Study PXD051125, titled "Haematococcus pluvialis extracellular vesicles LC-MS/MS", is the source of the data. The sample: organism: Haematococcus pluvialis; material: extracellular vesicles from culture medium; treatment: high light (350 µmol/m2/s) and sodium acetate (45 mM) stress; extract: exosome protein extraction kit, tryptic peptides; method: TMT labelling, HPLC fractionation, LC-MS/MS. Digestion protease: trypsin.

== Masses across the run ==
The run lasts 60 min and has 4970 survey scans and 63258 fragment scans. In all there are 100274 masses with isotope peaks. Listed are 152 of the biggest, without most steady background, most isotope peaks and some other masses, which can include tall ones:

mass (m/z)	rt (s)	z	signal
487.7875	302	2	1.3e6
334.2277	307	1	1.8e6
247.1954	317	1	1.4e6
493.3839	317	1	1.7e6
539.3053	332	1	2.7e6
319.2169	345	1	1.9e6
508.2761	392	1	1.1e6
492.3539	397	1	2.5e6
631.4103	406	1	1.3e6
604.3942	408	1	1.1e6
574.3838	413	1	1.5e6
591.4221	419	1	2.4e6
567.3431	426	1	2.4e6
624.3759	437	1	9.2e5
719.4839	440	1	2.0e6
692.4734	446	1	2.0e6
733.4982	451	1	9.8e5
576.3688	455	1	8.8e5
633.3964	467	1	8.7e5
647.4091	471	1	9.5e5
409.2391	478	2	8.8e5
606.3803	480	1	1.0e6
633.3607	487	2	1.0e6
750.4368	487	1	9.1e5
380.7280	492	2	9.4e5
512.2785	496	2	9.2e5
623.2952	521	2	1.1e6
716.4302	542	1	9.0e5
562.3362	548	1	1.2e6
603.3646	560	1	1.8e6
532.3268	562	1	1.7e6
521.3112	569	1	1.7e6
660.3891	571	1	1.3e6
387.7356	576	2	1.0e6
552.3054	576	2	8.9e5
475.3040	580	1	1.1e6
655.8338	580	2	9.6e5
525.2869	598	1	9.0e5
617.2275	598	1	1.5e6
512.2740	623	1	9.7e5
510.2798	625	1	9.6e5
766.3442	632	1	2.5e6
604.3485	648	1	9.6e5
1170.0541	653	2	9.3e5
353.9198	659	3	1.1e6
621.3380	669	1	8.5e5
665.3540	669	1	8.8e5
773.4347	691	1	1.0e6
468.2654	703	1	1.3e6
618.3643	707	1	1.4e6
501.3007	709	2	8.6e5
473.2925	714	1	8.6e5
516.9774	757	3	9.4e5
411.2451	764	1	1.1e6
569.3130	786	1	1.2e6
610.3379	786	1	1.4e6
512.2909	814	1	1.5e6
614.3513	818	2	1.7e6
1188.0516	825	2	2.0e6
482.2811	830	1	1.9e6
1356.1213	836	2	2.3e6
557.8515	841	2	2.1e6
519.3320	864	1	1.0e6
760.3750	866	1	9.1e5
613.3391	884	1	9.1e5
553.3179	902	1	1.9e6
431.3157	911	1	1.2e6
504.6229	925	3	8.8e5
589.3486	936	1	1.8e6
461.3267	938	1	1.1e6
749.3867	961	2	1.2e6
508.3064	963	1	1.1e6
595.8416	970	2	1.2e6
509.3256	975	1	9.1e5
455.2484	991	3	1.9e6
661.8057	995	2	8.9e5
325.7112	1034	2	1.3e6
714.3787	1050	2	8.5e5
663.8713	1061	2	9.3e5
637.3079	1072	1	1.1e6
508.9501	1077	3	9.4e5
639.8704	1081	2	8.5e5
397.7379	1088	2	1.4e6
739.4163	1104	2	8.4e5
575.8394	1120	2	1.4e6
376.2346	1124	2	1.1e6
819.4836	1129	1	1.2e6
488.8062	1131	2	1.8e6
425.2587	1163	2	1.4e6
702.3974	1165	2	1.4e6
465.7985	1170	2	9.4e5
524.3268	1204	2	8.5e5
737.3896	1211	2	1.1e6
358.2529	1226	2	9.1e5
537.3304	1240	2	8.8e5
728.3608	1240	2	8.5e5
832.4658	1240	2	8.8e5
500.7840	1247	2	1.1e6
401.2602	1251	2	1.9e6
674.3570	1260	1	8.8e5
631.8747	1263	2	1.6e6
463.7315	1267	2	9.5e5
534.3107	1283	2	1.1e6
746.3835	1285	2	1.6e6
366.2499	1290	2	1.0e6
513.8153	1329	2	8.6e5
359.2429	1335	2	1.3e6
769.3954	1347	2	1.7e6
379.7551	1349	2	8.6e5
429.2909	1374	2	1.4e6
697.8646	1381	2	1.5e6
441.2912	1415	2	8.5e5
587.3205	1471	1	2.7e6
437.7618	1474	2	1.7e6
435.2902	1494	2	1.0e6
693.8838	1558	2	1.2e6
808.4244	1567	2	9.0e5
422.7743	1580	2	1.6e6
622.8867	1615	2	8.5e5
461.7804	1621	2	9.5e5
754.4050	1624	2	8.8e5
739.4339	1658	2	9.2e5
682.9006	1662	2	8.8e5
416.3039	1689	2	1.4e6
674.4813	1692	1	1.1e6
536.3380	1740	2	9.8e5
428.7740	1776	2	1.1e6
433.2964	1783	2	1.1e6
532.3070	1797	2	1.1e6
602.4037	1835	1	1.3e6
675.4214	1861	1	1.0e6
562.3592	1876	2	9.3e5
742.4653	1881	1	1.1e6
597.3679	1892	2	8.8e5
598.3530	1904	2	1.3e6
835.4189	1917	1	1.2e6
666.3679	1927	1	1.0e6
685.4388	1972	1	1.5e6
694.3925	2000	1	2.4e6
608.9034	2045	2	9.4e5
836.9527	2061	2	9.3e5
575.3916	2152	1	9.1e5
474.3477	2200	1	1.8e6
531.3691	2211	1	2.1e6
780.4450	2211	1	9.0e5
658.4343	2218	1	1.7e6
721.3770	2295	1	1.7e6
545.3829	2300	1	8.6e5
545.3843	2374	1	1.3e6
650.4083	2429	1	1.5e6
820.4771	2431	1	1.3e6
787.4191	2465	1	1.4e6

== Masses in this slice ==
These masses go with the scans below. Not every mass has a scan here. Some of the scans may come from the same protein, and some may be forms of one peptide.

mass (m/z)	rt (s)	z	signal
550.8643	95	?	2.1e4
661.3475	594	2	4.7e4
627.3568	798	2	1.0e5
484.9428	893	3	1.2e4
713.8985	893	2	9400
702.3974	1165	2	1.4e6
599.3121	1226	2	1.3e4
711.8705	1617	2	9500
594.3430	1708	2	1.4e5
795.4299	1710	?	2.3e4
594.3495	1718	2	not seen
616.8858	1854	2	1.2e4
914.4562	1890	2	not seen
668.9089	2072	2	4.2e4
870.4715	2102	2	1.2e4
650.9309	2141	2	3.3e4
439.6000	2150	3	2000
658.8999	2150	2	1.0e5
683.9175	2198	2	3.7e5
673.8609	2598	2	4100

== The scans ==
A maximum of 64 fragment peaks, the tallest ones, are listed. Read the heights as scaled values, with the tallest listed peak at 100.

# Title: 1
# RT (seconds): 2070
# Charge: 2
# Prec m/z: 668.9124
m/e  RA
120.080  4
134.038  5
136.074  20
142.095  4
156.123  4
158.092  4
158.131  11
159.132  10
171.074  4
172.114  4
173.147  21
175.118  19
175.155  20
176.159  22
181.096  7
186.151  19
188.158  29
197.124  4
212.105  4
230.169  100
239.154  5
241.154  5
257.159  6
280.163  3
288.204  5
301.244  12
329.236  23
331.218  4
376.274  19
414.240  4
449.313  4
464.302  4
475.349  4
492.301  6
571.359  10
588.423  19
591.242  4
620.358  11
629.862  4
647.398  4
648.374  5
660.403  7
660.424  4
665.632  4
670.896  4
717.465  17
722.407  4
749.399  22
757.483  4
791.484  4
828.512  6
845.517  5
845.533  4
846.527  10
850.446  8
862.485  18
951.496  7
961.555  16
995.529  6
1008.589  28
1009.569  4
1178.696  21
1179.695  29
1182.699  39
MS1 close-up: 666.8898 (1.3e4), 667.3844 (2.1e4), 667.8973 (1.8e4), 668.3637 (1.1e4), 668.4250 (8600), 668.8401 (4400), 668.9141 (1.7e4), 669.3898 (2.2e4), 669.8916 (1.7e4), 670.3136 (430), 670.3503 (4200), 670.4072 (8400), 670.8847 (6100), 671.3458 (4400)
Annotated peaks: 376.274 (y1 +K[+229.1629]), 475.349 (y2 +V), 588.423 (y3 +L), 717.465 (y4 +E), 845.533 (y5 +Q), 1008.589 (y6 +Y), 329.236 (b1 +[+229.1629]-V), 492.301 (b2 +Y), 620.358 (b3 +Q), 749.399 (b4 +E), 862.485 (b5 +L), 961.555 (b6 +V), 828.512 (y5-NH3), 301.244 (a1), 464.302 (a2), 660.403 (prec-NH3^2+), 136.074 (imm(Y)), 230.169 (intact tag)
Match: [+229.1629]-VYQELVK[+229.1629] (0.98)
Source protein: Uroporphyrinogen decarboxylase (HaLaN_10514, A0A699Z6C7, Haematococcus lacustris)

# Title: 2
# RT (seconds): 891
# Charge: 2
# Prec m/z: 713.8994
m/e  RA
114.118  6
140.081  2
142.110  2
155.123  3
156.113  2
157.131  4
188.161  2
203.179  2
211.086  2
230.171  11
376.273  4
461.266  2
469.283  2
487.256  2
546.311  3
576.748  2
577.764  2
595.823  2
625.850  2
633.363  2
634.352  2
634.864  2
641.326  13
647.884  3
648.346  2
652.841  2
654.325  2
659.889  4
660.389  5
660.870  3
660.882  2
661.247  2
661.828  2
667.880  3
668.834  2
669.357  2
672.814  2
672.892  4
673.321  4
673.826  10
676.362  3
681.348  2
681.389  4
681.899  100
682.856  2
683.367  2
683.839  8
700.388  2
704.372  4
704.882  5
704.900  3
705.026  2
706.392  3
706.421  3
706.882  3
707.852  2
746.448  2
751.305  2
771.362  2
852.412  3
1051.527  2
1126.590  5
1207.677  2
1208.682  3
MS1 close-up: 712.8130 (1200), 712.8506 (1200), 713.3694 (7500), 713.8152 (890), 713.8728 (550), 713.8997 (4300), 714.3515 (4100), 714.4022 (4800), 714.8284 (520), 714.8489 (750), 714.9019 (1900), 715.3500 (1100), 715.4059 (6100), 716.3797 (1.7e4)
Annotated peaks: 376.273 (y1 +K[+229.1629]), 1126.590 (y9), 546.311 (b4), 704.372 (b6 +AS), 1051.527 (b9 +M[+15.9949]VT), 706.392 (y4-NH3), 681.899 (prec-CH4SO^2+), 704.900 (prec-H2O^2+), 230.171 (intact tag)
Match: [+229.1629]-ATSGASM[+15.9949]VTK[+229.1629] (0.30)
Source protein: formate C-acetyltransferase (HaLaN_04619, A0A699YJ11, Haematococcus lacustris), if the peptide is right

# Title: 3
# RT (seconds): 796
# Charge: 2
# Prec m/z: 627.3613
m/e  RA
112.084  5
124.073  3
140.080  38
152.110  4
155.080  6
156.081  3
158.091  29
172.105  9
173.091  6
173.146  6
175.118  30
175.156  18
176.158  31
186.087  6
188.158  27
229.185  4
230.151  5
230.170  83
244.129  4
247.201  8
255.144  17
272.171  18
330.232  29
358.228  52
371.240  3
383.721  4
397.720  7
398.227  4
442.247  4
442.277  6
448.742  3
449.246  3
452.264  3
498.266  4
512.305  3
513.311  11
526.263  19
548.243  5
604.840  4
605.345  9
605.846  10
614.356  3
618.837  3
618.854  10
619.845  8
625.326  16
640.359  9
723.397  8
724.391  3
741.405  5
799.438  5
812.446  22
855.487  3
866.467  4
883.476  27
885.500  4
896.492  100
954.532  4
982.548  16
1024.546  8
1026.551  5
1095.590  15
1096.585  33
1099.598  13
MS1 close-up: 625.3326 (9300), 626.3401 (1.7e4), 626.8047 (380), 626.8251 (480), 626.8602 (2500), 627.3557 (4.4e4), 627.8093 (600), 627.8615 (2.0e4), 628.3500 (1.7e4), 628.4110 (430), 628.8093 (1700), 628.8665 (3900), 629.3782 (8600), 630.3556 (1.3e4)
Annotated peaks: 175.118 (y1 +R), 272.171 (y2 +P), 371.240 (y3 +V), 442.277 (y4 +A), 513.311 (y5 +A), 614.356 (y6 +T), 799.438 (y8 +GQ), 896.492 (y9 +P), 358.228 (b1 +[+229.1629]-Q), 512.305 (b3 +PG), 640.359 (b4 +Q), 741.405 (b5 +T), 812.446 (b6 +A), 883.476 (b7 +A), 982.548 (b8 +V), 158.091 (y1-NH3), 255.144 (y2-NH3), 723.397 (b5-H2O), 330.232 (a1), 855.487 (a7), 155.080 (int. PG), 173.091 (int. TA), 186.087 (int. GQ), 244.129 (int. TAA), 526.263 (int. PGQTAA), 230.170 (intact tag)
Match: [+229.1629]-QPGQTAAVPR (0.99)
Source protein: Uncharacterized protein (HaLaN_16219, A0A699Z9J2, Haematococcus lacustris)

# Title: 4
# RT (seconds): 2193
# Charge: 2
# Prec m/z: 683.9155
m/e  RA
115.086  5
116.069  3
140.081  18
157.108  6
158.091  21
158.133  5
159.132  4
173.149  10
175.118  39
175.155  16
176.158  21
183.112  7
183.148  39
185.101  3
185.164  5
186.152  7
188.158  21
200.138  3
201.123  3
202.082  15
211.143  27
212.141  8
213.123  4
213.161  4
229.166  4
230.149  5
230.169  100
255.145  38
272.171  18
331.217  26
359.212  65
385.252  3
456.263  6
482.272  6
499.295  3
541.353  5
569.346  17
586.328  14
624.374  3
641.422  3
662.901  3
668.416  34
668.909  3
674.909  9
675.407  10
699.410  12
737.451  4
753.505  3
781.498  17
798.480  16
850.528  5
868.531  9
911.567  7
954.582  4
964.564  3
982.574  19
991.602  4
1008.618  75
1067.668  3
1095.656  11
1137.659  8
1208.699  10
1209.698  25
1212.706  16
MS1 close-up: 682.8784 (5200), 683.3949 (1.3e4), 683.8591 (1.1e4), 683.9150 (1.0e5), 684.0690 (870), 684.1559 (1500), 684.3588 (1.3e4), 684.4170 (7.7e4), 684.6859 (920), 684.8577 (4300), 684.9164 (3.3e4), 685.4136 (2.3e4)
Annotated peaks: 175.118 (y1 +R), 272.171 (y2 +P), 385.252 (y3 +I), 499.295 (y4 +N), 586.328 (y5 +S), 699.410 (y6 +I), 798.480 (y7 +V), 911.567 (y8 +I), 1008.618 (y9 +P), 359.212 (b1 +[+229.1629]-E), 456.263 (b2 +P), 569.346 (b3 +I), 668.416 (b4 +V), 781.498 (b5 +I), 868.531 (b6 +S), 982.574 (b7 +N), 1095.656 (b8 +I), 157.108 (y1-H2O), 158.091 (y1-NH3), 255.145 (y2-NH3), 482.272 (y4-NH3), 850.528 (b6-H2O), 964.564 (b7-H2O), 331.217 (a1), 541.353 (a3), 753.505 (a5), 954.582 (a7), 1067.668 (a8), 674.909 (prec-H2O^2+), 675.407 (prec-NH3^2+), 183.112 (int. IS-H2O), 183.148 (int. PI-CO), 185.164 (int. IV-CO), 201.123 (int. IS), 202.082 (int. SN), 211.143 (int. PI), 213.161 (int. IV), 230.169 (intact tag)
Match: [+229.1629]-EPIVISNIPR (0.99)
Source protein: Isocitrate dehydrogenase [NADP] (HaLaN_26619, A0A6A0A6L7, Haematococcus lacustris)

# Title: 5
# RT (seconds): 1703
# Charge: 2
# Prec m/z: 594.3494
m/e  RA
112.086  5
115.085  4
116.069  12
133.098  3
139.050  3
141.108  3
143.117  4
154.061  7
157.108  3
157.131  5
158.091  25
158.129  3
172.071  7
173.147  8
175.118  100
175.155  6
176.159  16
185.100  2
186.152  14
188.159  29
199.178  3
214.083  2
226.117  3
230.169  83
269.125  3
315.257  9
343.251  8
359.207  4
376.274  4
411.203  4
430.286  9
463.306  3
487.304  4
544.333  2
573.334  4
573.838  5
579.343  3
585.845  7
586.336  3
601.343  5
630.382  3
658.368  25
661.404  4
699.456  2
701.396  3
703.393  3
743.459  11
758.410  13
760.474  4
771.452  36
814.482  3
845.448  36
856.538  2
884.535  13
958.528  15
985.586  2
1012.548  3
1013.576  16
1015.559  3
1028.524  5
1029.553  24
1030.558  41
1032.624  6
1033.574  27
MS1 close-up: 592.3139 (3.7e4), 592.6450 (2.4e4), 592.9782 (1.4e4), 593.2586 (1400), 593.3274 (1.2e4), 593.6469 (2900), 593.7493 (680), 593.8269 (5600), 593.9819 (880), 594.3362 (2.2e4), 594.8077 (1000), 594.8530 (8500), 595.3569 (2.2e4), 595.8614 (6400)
Annotated peaks: 175.118 (y1 +R), 701.396 (y7), 758.410 (y8 +G), 845.448 (y9 +S), 343.251 (b1 +[+229.1629]-I), 430.286 (b2 +S), 487.304 (b3 +G), 544.333 (b4 +G), 601.343 (b5 +G), 658.368 (b6 +G), 771.452 (b7 +L), 884.535 (b8 +L), 1013.576 (b9 +E), 157.108 (y1-H2O), 158.091 (y1-NH3), 315.257 (a1), 743.459 (a7), 856.538 (a8), 985.586 (a9), 172.071 (int. GGG), 112.086 (imm(R-NH3)), 230.169 (intact tag)
Match: [+229.1629]-ISGGGGLLER (0.99)
Source protein: Uroporphyrinogen decarboxylase (HaLaN_10514, A0A699Z6C7, Haematococcus lacustris)

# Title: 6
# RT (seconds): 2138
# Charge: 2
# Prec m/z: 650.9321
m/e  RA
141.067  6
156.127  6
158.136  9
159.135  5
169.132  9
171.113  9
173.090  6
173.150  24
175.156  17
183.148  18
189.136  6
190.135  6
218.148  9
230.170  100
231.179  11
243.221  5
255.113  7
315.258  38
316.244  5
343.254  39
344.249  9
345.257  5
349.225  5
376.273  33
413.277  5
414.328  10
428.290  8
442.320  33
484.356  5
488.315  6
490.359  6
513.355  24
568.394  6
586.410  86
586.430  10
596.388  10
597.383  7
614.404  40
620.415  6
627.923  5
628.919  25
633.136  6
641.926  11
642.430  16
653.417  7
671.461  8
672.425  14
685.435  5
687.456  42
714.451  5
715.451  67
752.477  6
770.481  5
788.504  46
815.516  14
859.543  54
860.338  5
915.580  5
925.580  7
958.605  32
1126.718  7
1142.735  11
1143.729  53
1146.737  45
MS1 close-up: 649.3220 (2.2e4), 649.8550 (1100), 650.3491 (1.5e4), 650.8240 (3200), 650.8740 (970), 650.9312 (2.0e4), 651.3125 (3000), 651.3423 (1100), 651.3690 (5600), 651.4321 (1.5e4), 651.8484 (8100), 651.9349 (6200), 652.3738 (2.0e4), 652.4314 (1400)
Annotated peaks: 376.273 (y1 +K[+229.1629]), 586.410 (y3 +PL), 687.456 (y4 +T), 788.504 (y5 +T), 859.543 (y6 +A), 958.605 (y7 +V), 343.254 (b1 +[+229.1629]-L), 442.320 (b2 +V), 513.355 (b3 +A), 614.404 (b4 +T), 715.451 (b5 +T), 925.580 (b7 +PL), 568.394 (y3-H2O), 596.388 (b4-H2O), 315.258 (a1), 414.328 (a2), 641.926 (prec-H2O^2+), 171.113 (int. VA), 173.090 (int. AT), 230.170 (intact tag), 642.430 (prec-H2O^2+ isotope)
Match: [+229.1629]-LVATTPLK[+229.1629] (0.99)
Source protein: Uncharacterized protein (HaLaN_08124, A0A699YQJ5, Haematococcus lacustris)

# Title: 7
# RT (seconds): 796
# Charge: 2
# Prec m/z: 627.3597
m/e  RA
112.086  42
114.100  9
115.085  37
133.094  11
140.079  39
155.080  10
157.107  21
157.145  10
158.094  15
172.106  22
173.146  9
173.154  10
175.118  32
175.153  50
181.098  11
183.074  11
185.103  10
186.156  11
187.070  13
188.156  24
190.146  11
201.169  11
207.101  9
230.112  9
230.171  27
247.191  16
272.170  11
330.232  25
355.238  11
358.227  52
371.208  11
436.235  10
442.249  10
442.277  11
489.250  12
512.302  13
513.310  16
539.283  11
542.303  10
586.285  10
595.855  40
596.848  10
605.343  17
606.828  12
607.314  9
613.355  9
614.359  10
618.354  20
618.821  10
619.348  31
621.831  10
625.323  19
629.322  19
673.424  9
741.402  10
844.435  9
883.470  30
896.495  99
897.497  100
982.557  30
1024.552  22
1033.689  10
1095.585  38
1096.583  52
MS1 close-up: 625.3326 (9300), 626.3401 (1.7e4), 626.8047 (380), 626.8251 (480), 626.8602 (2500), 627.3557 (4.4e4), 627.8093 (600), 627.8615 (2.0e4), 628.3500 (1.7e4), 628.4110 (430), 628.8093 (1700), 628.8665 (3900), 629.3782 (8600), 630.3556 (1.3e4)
The same precursor as scan 3 and at about the same time. The peaks in common include scan 3's b7, b8, y1, y2, y4, y5, y6 and y9.
Annotated peaks: 175.118 (y1 +R), 272.170 (y2 +P), 442.277 (y4 +AV), 513.310 (y5 +A), 614.359 (y6 +T), 896.495 (y9 +PGQ), 358.227 (b1 +[+229.1629]-Q), 512.302 (b3 +PG), 741.402 (b5 +QT), 883.470 (b7 +AA), 982.557 (b8 +V), 157.107 (y1-H2O), 158.094 (y1-NH3), 330.232 (a1), 618.354 (prec-H2O^2+), 112.086 (imm(R-NH3)), 230.171 (intact tag), 897.497 (y9 isotope)
Match: [+229.1629]-QPGQTAAVPR (0.99)
Source protein: Uncharacterized protein (HaLaN_16219, A0A699Z9J2, Haematococcus lacustris)

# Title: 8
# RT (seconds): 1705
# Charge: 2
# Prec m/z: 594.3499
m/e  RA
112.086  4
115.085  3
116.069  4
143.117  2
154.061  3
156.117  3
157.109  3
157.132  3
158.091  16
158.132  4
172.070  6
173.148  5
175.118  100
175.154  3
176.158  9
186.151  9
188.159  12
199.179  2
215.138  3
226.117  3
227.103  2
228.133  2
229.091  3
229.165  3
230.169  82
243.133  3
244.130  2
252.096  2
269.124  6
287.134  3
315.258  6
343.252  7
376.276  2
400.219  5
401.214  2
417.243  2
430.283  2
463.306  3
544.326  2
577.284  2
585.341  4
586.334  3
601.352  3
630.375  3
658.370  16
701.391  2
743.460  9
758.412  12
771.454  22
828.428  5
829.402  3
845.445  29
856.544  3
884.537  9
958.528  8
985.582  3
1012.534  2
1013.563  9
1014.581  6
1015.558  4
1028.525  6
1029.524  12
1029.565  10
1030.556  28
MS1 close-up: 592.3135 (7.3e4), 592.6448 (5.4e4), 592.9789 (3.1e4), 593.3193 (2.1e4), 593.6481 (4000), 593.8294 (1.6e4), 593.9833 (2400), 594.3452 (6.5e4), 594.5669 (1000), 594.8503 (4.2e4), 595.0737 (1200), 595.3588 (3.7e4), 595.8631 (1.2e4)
Same precursor as scan 5 and at about the same time. The peaks in common include that scan's b5, b6, b7, b8, y1, y7, y8 and y9.
Annotated peaks: 175.118 (y1 +R), 417.243 (y3 +LE), 701.391 (y7), 758.412 (y8 +G), 845.445 (y9 +S), 343.252 (b1 +[+229.1629]-I), 430.283 (b2 +S), 544.326 (b4 +GG), 601.352 (b5 +G), 658.370 (b6 +G), 771.454 (b7 +L), 884.537 (b8 +L), 157.109 (y1-H2O), 158.091 (y1-NH3), 287.134 (y2-NH3), 400.219 (y3-NH3), 315.258 (a1), 630.375 (a6), 743.460 (a7), 856.544 (a8), 585.341 (prec-H2O^2+), 172.070 (int. GGG), 215.138 (int. LE-CO), 228.133 (int. GGL), 229.091 (int. GGGG), 243.133 (int. LE), 112.086 (imm(R-NH3)), 230.169 (intact tag)
Match: [+229.1629]-ISGGGGLLER (0.99)
Source protein: Uroporphyrinogen decarboxylase (HaLaN_10514, A0A699Z6C7, Haematococcus lacustris)

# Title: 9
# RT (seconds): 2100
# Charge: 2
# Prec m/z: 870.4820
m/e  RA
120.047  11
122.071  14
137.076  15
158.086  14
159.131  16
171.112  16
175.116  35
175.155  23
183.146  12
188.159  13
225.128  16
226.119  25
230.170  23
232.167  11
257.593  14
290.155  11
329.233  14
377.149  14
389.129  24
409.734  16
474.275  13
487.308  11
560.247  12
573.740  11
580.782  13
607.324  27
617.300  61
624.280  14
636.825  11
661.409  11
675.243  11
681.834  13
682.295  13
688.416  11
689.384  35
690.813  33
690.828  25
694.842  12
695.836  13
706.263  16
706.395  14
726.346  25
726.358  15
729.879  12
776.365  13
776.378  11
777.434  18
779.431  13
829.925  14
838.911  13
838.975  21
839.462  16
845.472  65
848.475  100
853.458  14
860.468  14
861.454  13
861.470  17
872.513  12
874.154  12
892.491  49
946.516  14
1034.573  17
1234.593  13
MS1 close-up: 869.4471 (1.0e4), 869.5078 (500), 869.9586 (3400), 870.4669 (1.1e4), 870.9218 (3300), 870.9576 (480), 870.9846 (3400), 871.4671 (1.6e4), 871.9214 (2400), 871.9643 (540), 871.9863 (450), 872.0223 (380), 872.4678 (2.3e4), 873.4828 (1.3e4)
Annotated peaks: 175.116 (y1 +R), 892.491 (y8), 1034.573 (y10 +AA), 329.233 (b1 +[+229.1629]-V), 607.324 (b3 +YD), 706.395 (b4 +V), 777.434 (b5 +A), 848.475 (b6 +A), 946.516 (y9-NH3), 861.470 (prec-H2O^2+), 230.170 (intact tag)
Match: [+229.1629]-VYDVAAPPQANPLR (0.90)
Source protein: Peroxin-7 (HaLaN_27568, A0A6A0AAL4, Haematococcus lacustris)

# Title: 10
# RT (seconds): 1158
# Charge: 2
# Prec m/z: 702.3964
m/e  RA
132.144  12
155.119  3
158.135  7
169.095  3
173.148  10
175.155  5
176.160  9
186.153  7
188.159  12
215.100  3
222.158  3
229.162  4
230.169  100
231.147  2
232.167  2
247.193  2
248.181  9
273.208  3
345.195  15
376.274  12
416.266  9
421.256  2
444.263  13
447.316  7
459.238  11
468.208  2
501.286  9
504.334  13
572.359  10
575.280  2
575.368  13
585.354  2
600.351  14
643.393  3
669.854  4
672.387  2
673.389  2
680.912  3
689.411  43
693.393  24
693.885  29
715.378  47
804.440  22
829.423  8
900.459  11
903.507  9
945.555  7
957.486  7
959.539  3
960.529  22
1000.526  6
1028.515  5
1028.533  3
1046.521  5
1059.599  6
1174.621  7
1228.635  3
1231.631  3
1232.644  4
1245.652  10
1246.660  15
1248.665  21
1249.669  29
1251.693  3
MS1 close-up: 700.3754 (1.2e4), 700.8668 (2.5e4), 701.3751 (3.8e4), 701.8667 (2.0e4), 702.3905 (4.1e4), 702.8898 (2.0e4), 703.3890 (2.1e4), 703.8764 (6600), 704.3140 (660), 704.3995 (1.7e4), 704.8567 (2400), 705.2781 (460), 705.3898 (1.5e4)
Annotated peaks: 376.274 (y1 +K[+229.1629]), 447.316 (y2 +A), 504.334 (y3 +G), 575.368 (y4 +A), 689.411 (y5 +N), 804.440 (y6 +D), 903.507 (y7 +V), 960.529 (y8 +G), 1059.599 (y9 +V), 345.195 (b1 +[+229.1629]-D), 444.263 (b2 +V), 501.286 (b3 +G), 600.351 (b4 +V), 715.378 (b5 +D), 829.423 (b6 +N), 900.459 (b7 +A), 957.486 (b8 +G), 1028.515 (b9 +A), 672.387 (y5-NH3), 416.266 (a2), 572.359 (a4), 1000.526 (a9), 693.393 (prec-H2O^2+), 693.885 (prec-NH3^2+), 215.100 (int. VD), 230.169 (intact tag)
Match: [+229.1629]-DVGVDNAGAK[+229.1629] (0.99)
Source protein: Maltose/maltodextrin-binding periplasmic protein (malE, P0AEX9, Escherichia coli)

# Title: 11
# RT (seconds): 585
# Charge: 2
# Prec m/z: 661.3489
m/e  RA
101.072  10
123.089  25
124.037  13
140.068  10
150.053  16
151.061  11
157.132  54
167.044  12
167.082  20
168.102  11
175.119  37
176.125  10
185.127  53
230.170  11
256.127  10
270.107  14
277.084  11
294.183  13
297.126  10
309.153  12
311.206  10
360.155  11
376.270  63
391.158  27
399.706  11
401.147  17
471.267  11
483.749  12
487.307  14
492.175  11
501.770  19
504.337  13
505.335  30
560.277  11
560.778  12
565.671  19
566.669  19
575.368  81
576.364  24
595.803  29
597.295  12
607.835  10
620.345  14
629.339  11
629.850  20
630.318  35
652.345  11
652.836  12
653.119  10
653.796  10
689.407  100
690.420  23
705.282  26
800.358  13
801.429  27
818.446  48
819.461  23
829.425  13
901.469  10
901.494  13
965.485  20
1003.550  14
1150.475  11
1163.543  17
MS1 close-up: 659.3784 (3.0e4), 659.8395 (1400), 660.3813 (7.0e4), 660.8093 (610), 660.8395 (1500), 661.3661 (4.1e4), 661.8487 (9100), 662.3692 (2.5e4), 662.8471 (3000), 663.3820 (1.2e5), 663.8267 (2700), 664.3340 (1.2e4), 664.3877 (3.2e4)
Annotated peaks: 376.270 (y1 +K[+229.1629]), 504.337 (y2 +Q), 575.368 (y3 +A), 689.407 (y4 +N), 818.446 (y5 +E), 965.485 (y6 +M[+15.9949]), 185.127 (b2 +IA), 487.307 (y2-NH3), 801.429 (y5-NH3), 560.277 (y8-H2O^2+), 560.778 (y8-NH3^2+), 595.803 (y9-H2O^2+), 800.358 (b8-H2O), 157.132 (a2), 652.345 (prec-H2O^2+), 652.836 (prec-NH3^2+), 277.084 (int. M[+15.9949]E), 492.175 (int. TM[+15.9949]EN), 230.170 (intact tag)
Match: IAATM[+15.9949]ENAQK[+229.1629] (0.99)
Source protein: Maltose/maltodextrin-binding periplasmic protein (malE, P0AEX9, Escherichia coli)

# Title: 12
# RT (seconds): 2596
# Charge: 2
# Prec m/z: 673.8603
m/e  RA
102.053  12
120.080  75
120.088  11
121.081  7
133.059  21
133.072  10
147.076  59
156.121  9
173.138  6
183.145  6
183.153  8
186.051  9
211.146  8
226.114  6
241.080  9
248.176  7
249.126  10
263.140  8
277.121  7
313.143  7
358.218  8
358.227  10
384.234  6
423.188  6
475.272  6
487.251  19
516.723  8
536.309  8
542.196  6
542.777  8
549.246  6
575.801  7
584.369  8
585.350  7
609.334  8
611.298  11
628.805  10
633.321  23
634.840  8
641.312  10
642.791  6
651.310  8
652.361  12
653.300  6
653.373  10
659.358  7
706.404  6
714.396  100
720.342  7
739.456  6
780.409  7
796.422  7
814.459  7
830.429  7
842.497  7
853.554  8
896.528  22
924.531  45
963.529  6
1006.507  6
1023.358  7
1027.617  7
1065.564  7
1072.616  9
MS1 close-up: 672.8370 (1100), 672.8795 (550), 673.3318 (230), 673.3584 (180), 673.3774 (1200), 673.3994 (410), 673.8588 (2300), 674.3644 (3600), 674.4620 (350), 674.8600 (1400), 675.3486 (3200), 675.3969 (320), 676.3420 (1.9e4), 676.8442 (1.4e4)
Annotated peaks: 147.076 (y1 +Q), 423.188 (y3 +FE), 633.321 (y5 +PL), 358.227 (b1 +[+229.1629]-Q), 585.350 (b3 +NL), 714.396 (b4 +E), 924.531 (b6 +PL), 487.251 (int. EPLF), 120.080 (imm(F))
Match: [+229.1629]-QNLEPLFEQ (0.90)
Source protein: Keratin, type II cytoskeletal 6A (KRT6A, P02538, Homo sapiens) (or a close relative), a common contaminant

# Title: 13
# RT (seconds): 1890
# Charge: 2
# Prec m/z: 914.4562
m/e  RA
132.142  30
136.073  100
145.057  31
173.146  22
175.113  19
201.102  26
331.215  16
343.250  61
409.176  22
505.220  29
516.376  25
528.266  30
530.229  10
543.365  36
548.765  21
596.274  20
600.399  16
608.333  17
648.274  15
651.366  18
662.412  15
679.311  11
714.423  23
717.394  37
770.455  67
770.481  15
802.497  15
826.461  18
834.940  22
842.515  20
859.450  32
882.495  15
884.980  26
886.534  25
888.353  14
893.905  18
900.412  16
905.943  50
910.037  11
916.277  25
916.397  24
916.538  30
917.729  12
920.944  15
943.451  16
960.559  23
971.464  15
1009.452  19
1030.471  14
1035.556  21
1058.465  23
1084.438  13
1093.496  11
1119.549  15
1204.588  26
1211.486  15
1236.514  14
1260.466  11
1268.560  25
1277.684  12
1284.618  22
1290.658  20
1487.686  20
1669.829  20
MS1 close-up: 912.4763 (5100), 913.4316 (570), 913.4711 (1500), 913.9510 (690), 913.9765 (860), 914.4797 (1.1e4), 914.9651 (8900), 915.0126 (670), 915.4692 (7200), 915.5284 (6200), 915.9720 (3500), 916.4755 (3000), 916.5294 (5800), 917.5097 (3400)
Annotated peaks: 596.274 (y6), 343.250 (b1 +[+229.1629]-I), 543.365 (b3 +SI), 714.423 (b6 +GGG), 1009.452 (y10-H2O), 505.220 (y10-H2O^2+), 1211.486 (y13-NH3), 905.943 (prec-NH3^2+), 136.073 (imm(Y))
Match: [+229.1629]-ISIGGGSC[+57.0215]AISGGYGSR (0.65)
Source protein: Keratin, type II cytoskeletal 6A (KRT6A, P02538, Homo sapiens) (or a close relative), a common contaminant, if the peptide is right

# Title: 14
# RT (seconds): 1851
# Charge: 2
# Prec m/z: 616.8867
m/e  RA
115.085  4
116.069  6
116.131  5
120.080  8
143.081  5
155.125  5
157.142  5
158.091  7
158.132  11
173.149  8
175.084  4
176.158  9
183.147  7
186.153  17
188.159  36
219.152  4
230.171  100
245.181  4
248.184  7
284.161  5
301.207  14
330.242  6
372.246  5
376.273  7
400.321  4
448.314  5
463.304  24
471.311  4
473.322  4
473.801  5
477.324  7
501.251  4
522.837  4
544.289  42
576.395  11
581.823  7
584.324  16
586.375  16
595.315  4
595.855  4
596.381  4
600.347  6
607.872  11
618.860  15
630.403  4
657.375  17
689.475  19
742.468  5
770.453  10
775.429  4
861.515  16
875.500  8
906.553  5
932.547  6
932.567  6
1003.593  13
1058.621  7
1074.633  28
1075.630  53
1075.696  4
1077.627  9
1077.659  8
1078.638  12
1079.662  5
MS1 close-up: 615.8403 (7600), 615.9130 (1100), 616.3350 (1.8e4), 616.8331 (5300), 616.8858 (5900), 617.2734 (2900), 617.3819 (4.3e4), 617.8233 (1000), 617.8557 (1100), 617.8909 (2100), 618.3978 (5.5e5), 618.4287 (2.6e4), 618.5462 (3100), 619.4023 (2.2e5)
Annotated peaks: 376.273 (y1 +K[+229.1629]), 463.304 (y2 +S), 576.395 (y3 +L), 689.475 (y4 +L), 861.515 (y6 +GD), 932.567 (y7 +A), 301.207 (b1 +[+229.1629]-A), 372.246 (b2 +A), 544.289 (b4 +GD), 657.375 (b5 +L), 770.453 (b6 +L), 742.468 (a6), 607.872 (prec-H2O^2+), 230.171 (intact tag)
Match: [+229.1629]-AAGDLLSK[+229.1629] (0.80)
Source protein: WPP domain-containing protein (HaLaN_10924, A0A699YZX9, Haematococcus lacustris), if the peptide is right

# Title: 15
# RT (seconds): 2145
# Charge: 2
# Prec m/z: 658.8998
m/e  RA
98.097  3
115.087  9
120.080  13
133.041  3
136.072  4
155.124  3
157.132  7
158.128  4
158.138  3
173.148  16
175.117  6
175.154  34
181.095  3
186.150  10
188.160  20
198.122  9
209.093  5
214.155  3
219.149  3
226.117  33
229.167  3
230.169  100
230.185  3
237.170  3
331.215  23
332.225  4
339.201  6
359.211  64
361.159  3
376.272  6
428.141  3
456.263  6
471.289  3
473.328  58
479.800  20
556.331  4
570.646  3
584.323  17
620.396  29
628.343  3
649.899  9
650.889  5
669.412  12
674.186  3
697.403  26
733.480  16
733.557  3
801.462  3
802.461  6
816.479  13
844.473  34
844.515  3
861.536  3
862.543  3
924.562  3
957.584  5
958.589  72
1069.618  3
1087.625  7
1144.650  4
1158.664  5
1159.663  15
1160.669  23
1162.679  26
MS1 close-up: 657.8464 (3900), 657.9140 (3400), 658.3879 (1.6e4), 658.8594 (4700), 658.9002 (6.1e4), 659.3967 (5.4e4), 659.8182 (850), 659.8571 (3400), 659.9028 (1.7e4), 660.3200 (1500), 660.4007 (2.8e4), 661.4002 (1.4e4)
Annotated peaks: 376.272 (y1 +K[+229.1629]), 473.328 (y2 +P), 620.396 (y3 +F), 733.480 (y4 +L), 861.536 (y5 +Q), 958.589 (y6 +P), 479.800 (y6^2+), 359.211 (b1 +[+229.1629]-E), 456.263 (b2 +P), 584.323 (b3 +Q), 697.403 (b4 +L), 844.473 (b5 +F), 844.515 (y5-NH3), 471.289 (y6-NH3^2+), 331.215 (a1), 556.331 (a3), 669.412 (a4), 816.479 (a5), 649.899 (prec-H2O^2+), 198.122 (int. PQ-CO), 226.117 (int. PQ), 339.201 (int. PQL), 120.080 (imm(F)), 230.169 (intact tag), 862.543 (y5 isotope)
Match: [+229.1629]-EPQLFPK[+229.1629] (0.90)
Source protein: Aa_trans domain-containing protein (HaLaN_10082, A0A699Z489, Haematococcus lacustris)

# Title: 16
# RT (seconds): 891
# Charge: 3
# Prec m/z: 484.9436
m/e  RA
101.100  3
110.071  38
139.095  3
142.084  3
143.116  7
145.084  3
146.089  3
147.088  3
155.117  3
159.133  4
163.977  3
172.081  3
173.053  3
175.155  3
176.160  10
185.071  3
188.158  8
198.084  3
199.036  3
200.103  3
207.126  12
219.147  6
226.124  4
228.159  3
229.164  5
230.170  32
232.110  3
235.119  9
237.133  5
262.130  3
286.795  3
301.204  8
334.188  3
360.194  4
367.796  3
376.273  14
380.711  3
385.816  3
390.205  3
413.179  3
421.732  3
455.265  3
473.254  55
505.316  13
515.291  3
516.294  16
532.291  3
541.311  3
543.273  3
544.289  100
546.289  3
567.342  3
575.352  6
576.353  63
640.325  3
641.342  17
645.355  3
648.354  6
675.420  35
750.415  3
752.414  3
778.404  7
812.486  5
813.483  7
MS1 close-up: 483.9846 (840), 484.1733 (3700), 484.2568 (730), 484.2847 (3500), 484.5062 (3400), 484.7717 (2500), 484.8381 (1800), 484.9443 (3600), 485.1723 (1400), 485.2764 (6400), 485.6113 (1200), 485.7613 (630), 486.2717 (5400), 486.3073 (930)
Annotated peaks: 376.273 (y1 +K[+229.1629]), 505.316 (y2 +E), 576.353 (y3 +A), 675.420 (y4 +V), 812.486 (y5 +H), 455.265 (y6^2+ +P), 301.204 (b1 +[+229.1629]-A), 473.254 (b3 +GD), 544.289 (b4 +A), 641.342 (b5 +P), 778.404 (b6 +H), 516.294 (a4), 235.119 (int. PH), 237.133 (int. HV), 334.188 (int. PHV), 110.071 (imm(H)), 230.170 (intact tag)
Match: [+229.1629]-AGDAPHVAEK[+229.1629] (0.99)
Source protein: TPT domain-containing protein (HaLaN_02868, A0A699YM47, Haematococcus lacustris)

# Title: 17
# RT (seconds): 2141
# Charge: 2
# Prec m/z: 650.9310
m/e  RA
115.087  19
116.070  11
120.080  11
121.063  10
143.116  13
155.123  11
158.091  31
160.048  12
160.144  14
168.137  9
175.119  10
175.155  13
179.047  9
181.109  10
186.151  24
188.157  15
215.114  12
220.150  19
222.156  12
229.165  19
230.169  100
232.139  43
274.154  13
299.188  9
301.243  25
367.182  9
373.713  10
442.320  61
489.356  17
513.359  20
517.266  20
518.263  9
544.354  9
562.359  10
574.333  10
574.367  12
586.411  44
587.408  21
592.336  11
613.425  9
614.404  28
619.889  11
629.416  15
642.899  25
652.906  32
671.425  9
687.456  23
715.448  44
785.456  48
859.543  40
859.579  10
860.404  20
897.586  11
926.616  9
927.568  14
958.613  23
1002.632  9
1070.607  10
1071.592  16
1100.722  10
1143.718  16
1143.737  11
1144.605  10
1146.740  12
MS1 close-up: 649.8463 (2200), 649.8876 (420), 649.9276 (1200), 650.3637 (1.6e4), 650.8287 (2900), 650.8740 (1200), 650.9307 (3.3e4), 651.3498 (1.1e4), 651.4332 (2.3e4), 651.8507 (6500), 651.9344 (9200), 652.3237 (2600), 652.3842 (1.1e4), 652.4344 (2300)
The same precursor as scan 6 and at about the same time. Recurring here: that scan's b2, b3, b4, b5, y3, y4, y6 and y7.
Annotated peaks: 489.356 (y2 +LK[+229.1629]), 586.411 (y3 +P), 687.456 (y4 +T), 859.543 (y6 +AT), 958.613 (y7 +V), 442.320 (b2 +[+229.1629]-LV), 513.359 (b3 +A), 614.404 (b4 +T), 715.448 (b5 +T), 230.169 (intact tag)
Match: [+229.1629]-LVATTPLK[+229.1629] (0.85)
Source protein: Uncharacterized protein (HaLaN_08124, A0A699YQJ5, Haematococcus lacustris)

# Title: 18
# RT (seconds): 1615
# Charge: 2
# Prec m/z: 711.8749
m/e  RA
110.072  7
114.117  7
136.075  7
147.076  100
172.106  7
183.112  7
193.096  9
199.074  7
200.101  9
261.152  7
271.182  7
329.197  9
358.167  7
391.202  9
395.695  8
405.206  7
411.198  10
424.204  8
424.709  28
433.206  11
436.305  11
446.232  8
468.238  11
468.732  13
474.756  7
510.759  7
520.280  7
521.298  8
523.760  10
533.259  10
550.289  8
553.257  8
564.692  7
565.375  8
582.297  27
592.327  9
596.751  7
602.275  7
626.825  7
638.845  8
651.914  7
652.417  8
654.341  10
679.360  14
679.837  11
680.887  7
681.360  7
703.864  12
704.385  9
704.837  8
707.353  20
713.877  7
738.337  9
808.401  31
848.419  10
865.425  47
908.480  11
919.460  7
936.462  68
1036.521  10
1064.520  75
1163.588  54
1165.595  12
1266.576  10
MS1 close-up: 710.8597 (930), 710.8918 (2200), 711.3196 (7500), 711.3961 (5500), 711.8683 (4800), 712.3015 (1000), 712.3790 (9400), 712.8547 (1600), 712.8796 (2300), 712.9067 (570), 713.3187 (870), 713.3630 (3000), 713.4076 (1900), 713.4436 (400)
Annotated peaks: 147.076 (y1 +Q), 521.298 (b2 +[+229.1629]-YQ), 592.327 (b3 +A), 707.353 (b4 +D), 808.401 (b5 +T), 865.425 (b6 +G), 936.462 (b7 +A), 1064.520 (b8 +Q), 1163.588 (b9 +V), 679.360 (a4), 1036.521 (a8), 172.106 (int. QA-CO), 200.101 (int. QA), 136.075 (imm(Y))
Match: [+229.1629]-YQADTGAQVIQ (0.99)
Source protein: Uroporphyrinogen decarboxylase (HaLaN_10514, A0A699Z6C7, Haematococcus lacustris)

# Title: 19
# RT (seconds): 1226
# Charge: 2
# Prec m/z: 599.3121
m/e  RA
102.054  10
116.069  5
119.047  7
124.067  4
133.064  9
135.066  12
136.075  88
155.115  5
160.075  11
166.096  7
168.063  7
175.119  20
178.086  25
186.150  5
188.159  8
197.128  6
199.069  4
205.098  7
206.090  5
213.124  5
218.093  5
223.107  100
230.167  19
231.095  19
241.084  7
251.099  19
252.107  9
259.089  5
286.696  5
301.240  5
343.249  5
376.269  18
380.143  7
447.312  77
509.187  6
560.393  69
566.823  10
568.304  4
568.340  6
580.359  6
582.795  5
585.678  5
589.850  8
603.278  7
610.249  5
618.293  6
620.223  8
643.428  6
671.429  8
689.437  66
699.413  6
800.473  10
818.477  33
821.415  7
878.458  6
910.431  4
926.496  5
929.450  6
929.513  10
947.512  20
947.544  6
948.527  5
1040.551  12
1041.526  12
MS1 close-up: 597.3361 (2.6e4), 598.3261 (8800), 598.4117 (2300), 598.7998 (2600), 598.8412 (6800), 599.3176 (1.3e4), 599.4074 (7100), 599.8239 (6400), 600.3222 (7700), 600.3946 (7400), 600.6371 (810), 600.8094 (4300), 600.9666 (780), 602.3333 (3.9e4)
Annotated peaks: 376.269 (y1 +K[+229.1629]), 447.312 (y2 +A), 560.393 (y3 +L), 689.437 (y4 +E), 818.477 (y5 +E), 947.512 (y6 +E), 251.099 (b2 +SY), 380.143 (b3 +E), 509.187 (b4 +E), 671.429 (y4-H2O), 800.473 (y5-H2O), 929.513 (y6-H2O), 620.223 (b5-H2O), 223.107 (a2), 231.095 (int. EE-CO), 259.089 (int. EE), 102.054 (imm(E)), 136.075 (imm(Y)), 230.167 (intact tag)
Match: SYEEELAK[+229.1629] (0.99)
Source protein: Maltose/maltodextrin-binding periplasmic protein (malE, P0AEX9, Escherichia coli)

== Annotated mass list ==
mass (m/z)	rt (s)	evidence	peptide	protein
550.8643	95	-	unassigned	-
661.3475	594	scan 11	IAATM[+15.9949]ENAQK[+229.1629]	malE
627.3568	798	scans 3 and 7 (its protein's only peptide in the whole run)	[+229.1629]-QPGQTAAVPR	Uncharacterized protein (A0A699Z9J2) (rests on one peptide)
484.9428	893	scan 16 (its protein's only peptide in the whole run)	[+229.1629]-AGDAPHVAEK[+229.1629]	TPT domain-containing protein (A0A699YM47) (rests on one peptide)
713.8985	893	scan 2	[+229.1629]-ATSGASM[+15.9949]VTK[+229.1629] (only a guess)	formate C-acetyltransferase (A0A699YJ11), if the peptide is right
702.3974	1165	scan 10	[+229.1629]-DVGVDNAGAK[+229.1629]	malE
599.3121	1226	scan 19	SYEEELAK[+229.1629]	malE
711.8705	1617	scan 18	[+229.1629]-YQADTGAQVIQ	Uroporphyrinogen decarboxylase (A0A699Z6C7)
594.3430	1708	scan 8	[+229.1629]-ISGGGGLLER	Uroporphyrinogen decarboxylase (A0A699Z6C7)
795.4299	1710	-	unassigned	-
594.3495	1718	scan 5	[+229.1629]-ISGGGGLLER	Uroporphyrinogen decarboxylase (A0A699Z6C7)
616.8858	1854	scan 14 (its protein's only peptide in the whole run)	[+229.1629]-AAGDLLSK[+229.1629] (uncertain)	WPP domain-containing protein (A0A699YZX9), if the peptide is right (rests on one peptide)
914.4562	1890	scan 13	[+229.1629]-ISIGGGSC[+57.0215]AISGGYGSR (uncertain)	KRT6A of Homo sapiens (or a close relative), a contaminant, if the peptide is right
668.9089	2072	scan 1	[+229.1629]-VYQELVK[+229.1629]	Uroporphyrinogen decarboxylase (A0A699Z6C7)
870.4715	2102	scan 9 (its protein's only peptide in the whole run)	[+229.1629]-VYDVAAPPQANPLR	Peroxin-7 (A0A6A0AAL4) (rests on one peptide)
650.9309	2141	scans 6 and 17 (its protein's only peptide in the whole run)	[+229.1629]-LVATTPLK[+229.1629]	Uncharacterized protein (A0A699YQJ5) (rests on one peptide)
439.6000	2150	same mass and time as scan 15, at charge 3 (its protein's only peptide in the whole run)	[+229.1629]-EPQLFPK[+229.1629]	Aa_trans domain-containing protein (A0A699Z489) (rests on one peptide)
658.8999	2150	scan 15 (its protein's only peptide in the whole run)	[+229.1629]-EPQLFPK[+229.1629]	Aa_trans domain-containing protein (A0A699Z489) (rests on one peptide)
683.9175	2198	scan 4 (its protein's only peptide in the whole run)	[+229.1629]-EPIVISNIPR	Isocitrate dehydrogenase [NADP] (A0A6A0A6L7) (rests on one peptide)
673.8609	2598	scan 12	[+229.1629]-QNLEPLFEQ	KRT6A of Homo sapiens (or a close relative), a contaminant

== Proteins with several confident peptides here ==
- Scans 1, 5, 8 and 18: 3 peptides of Uroporphyrinogen decarboxylase (HaLaN_10514, A0A699Z6C7, Haematococcus lacustris). These scans cover residues 76-82, 225-235 and 277-286 of its 381 residues.
- Scans 10, 11 and 19: 3 peptides of Maltose/maltodextrin-binding periplasmic protein (malE, P0AEX9, Escherichia coli). These scans cover residues 206-215, 332-339 and 343-352 of its 396 residues.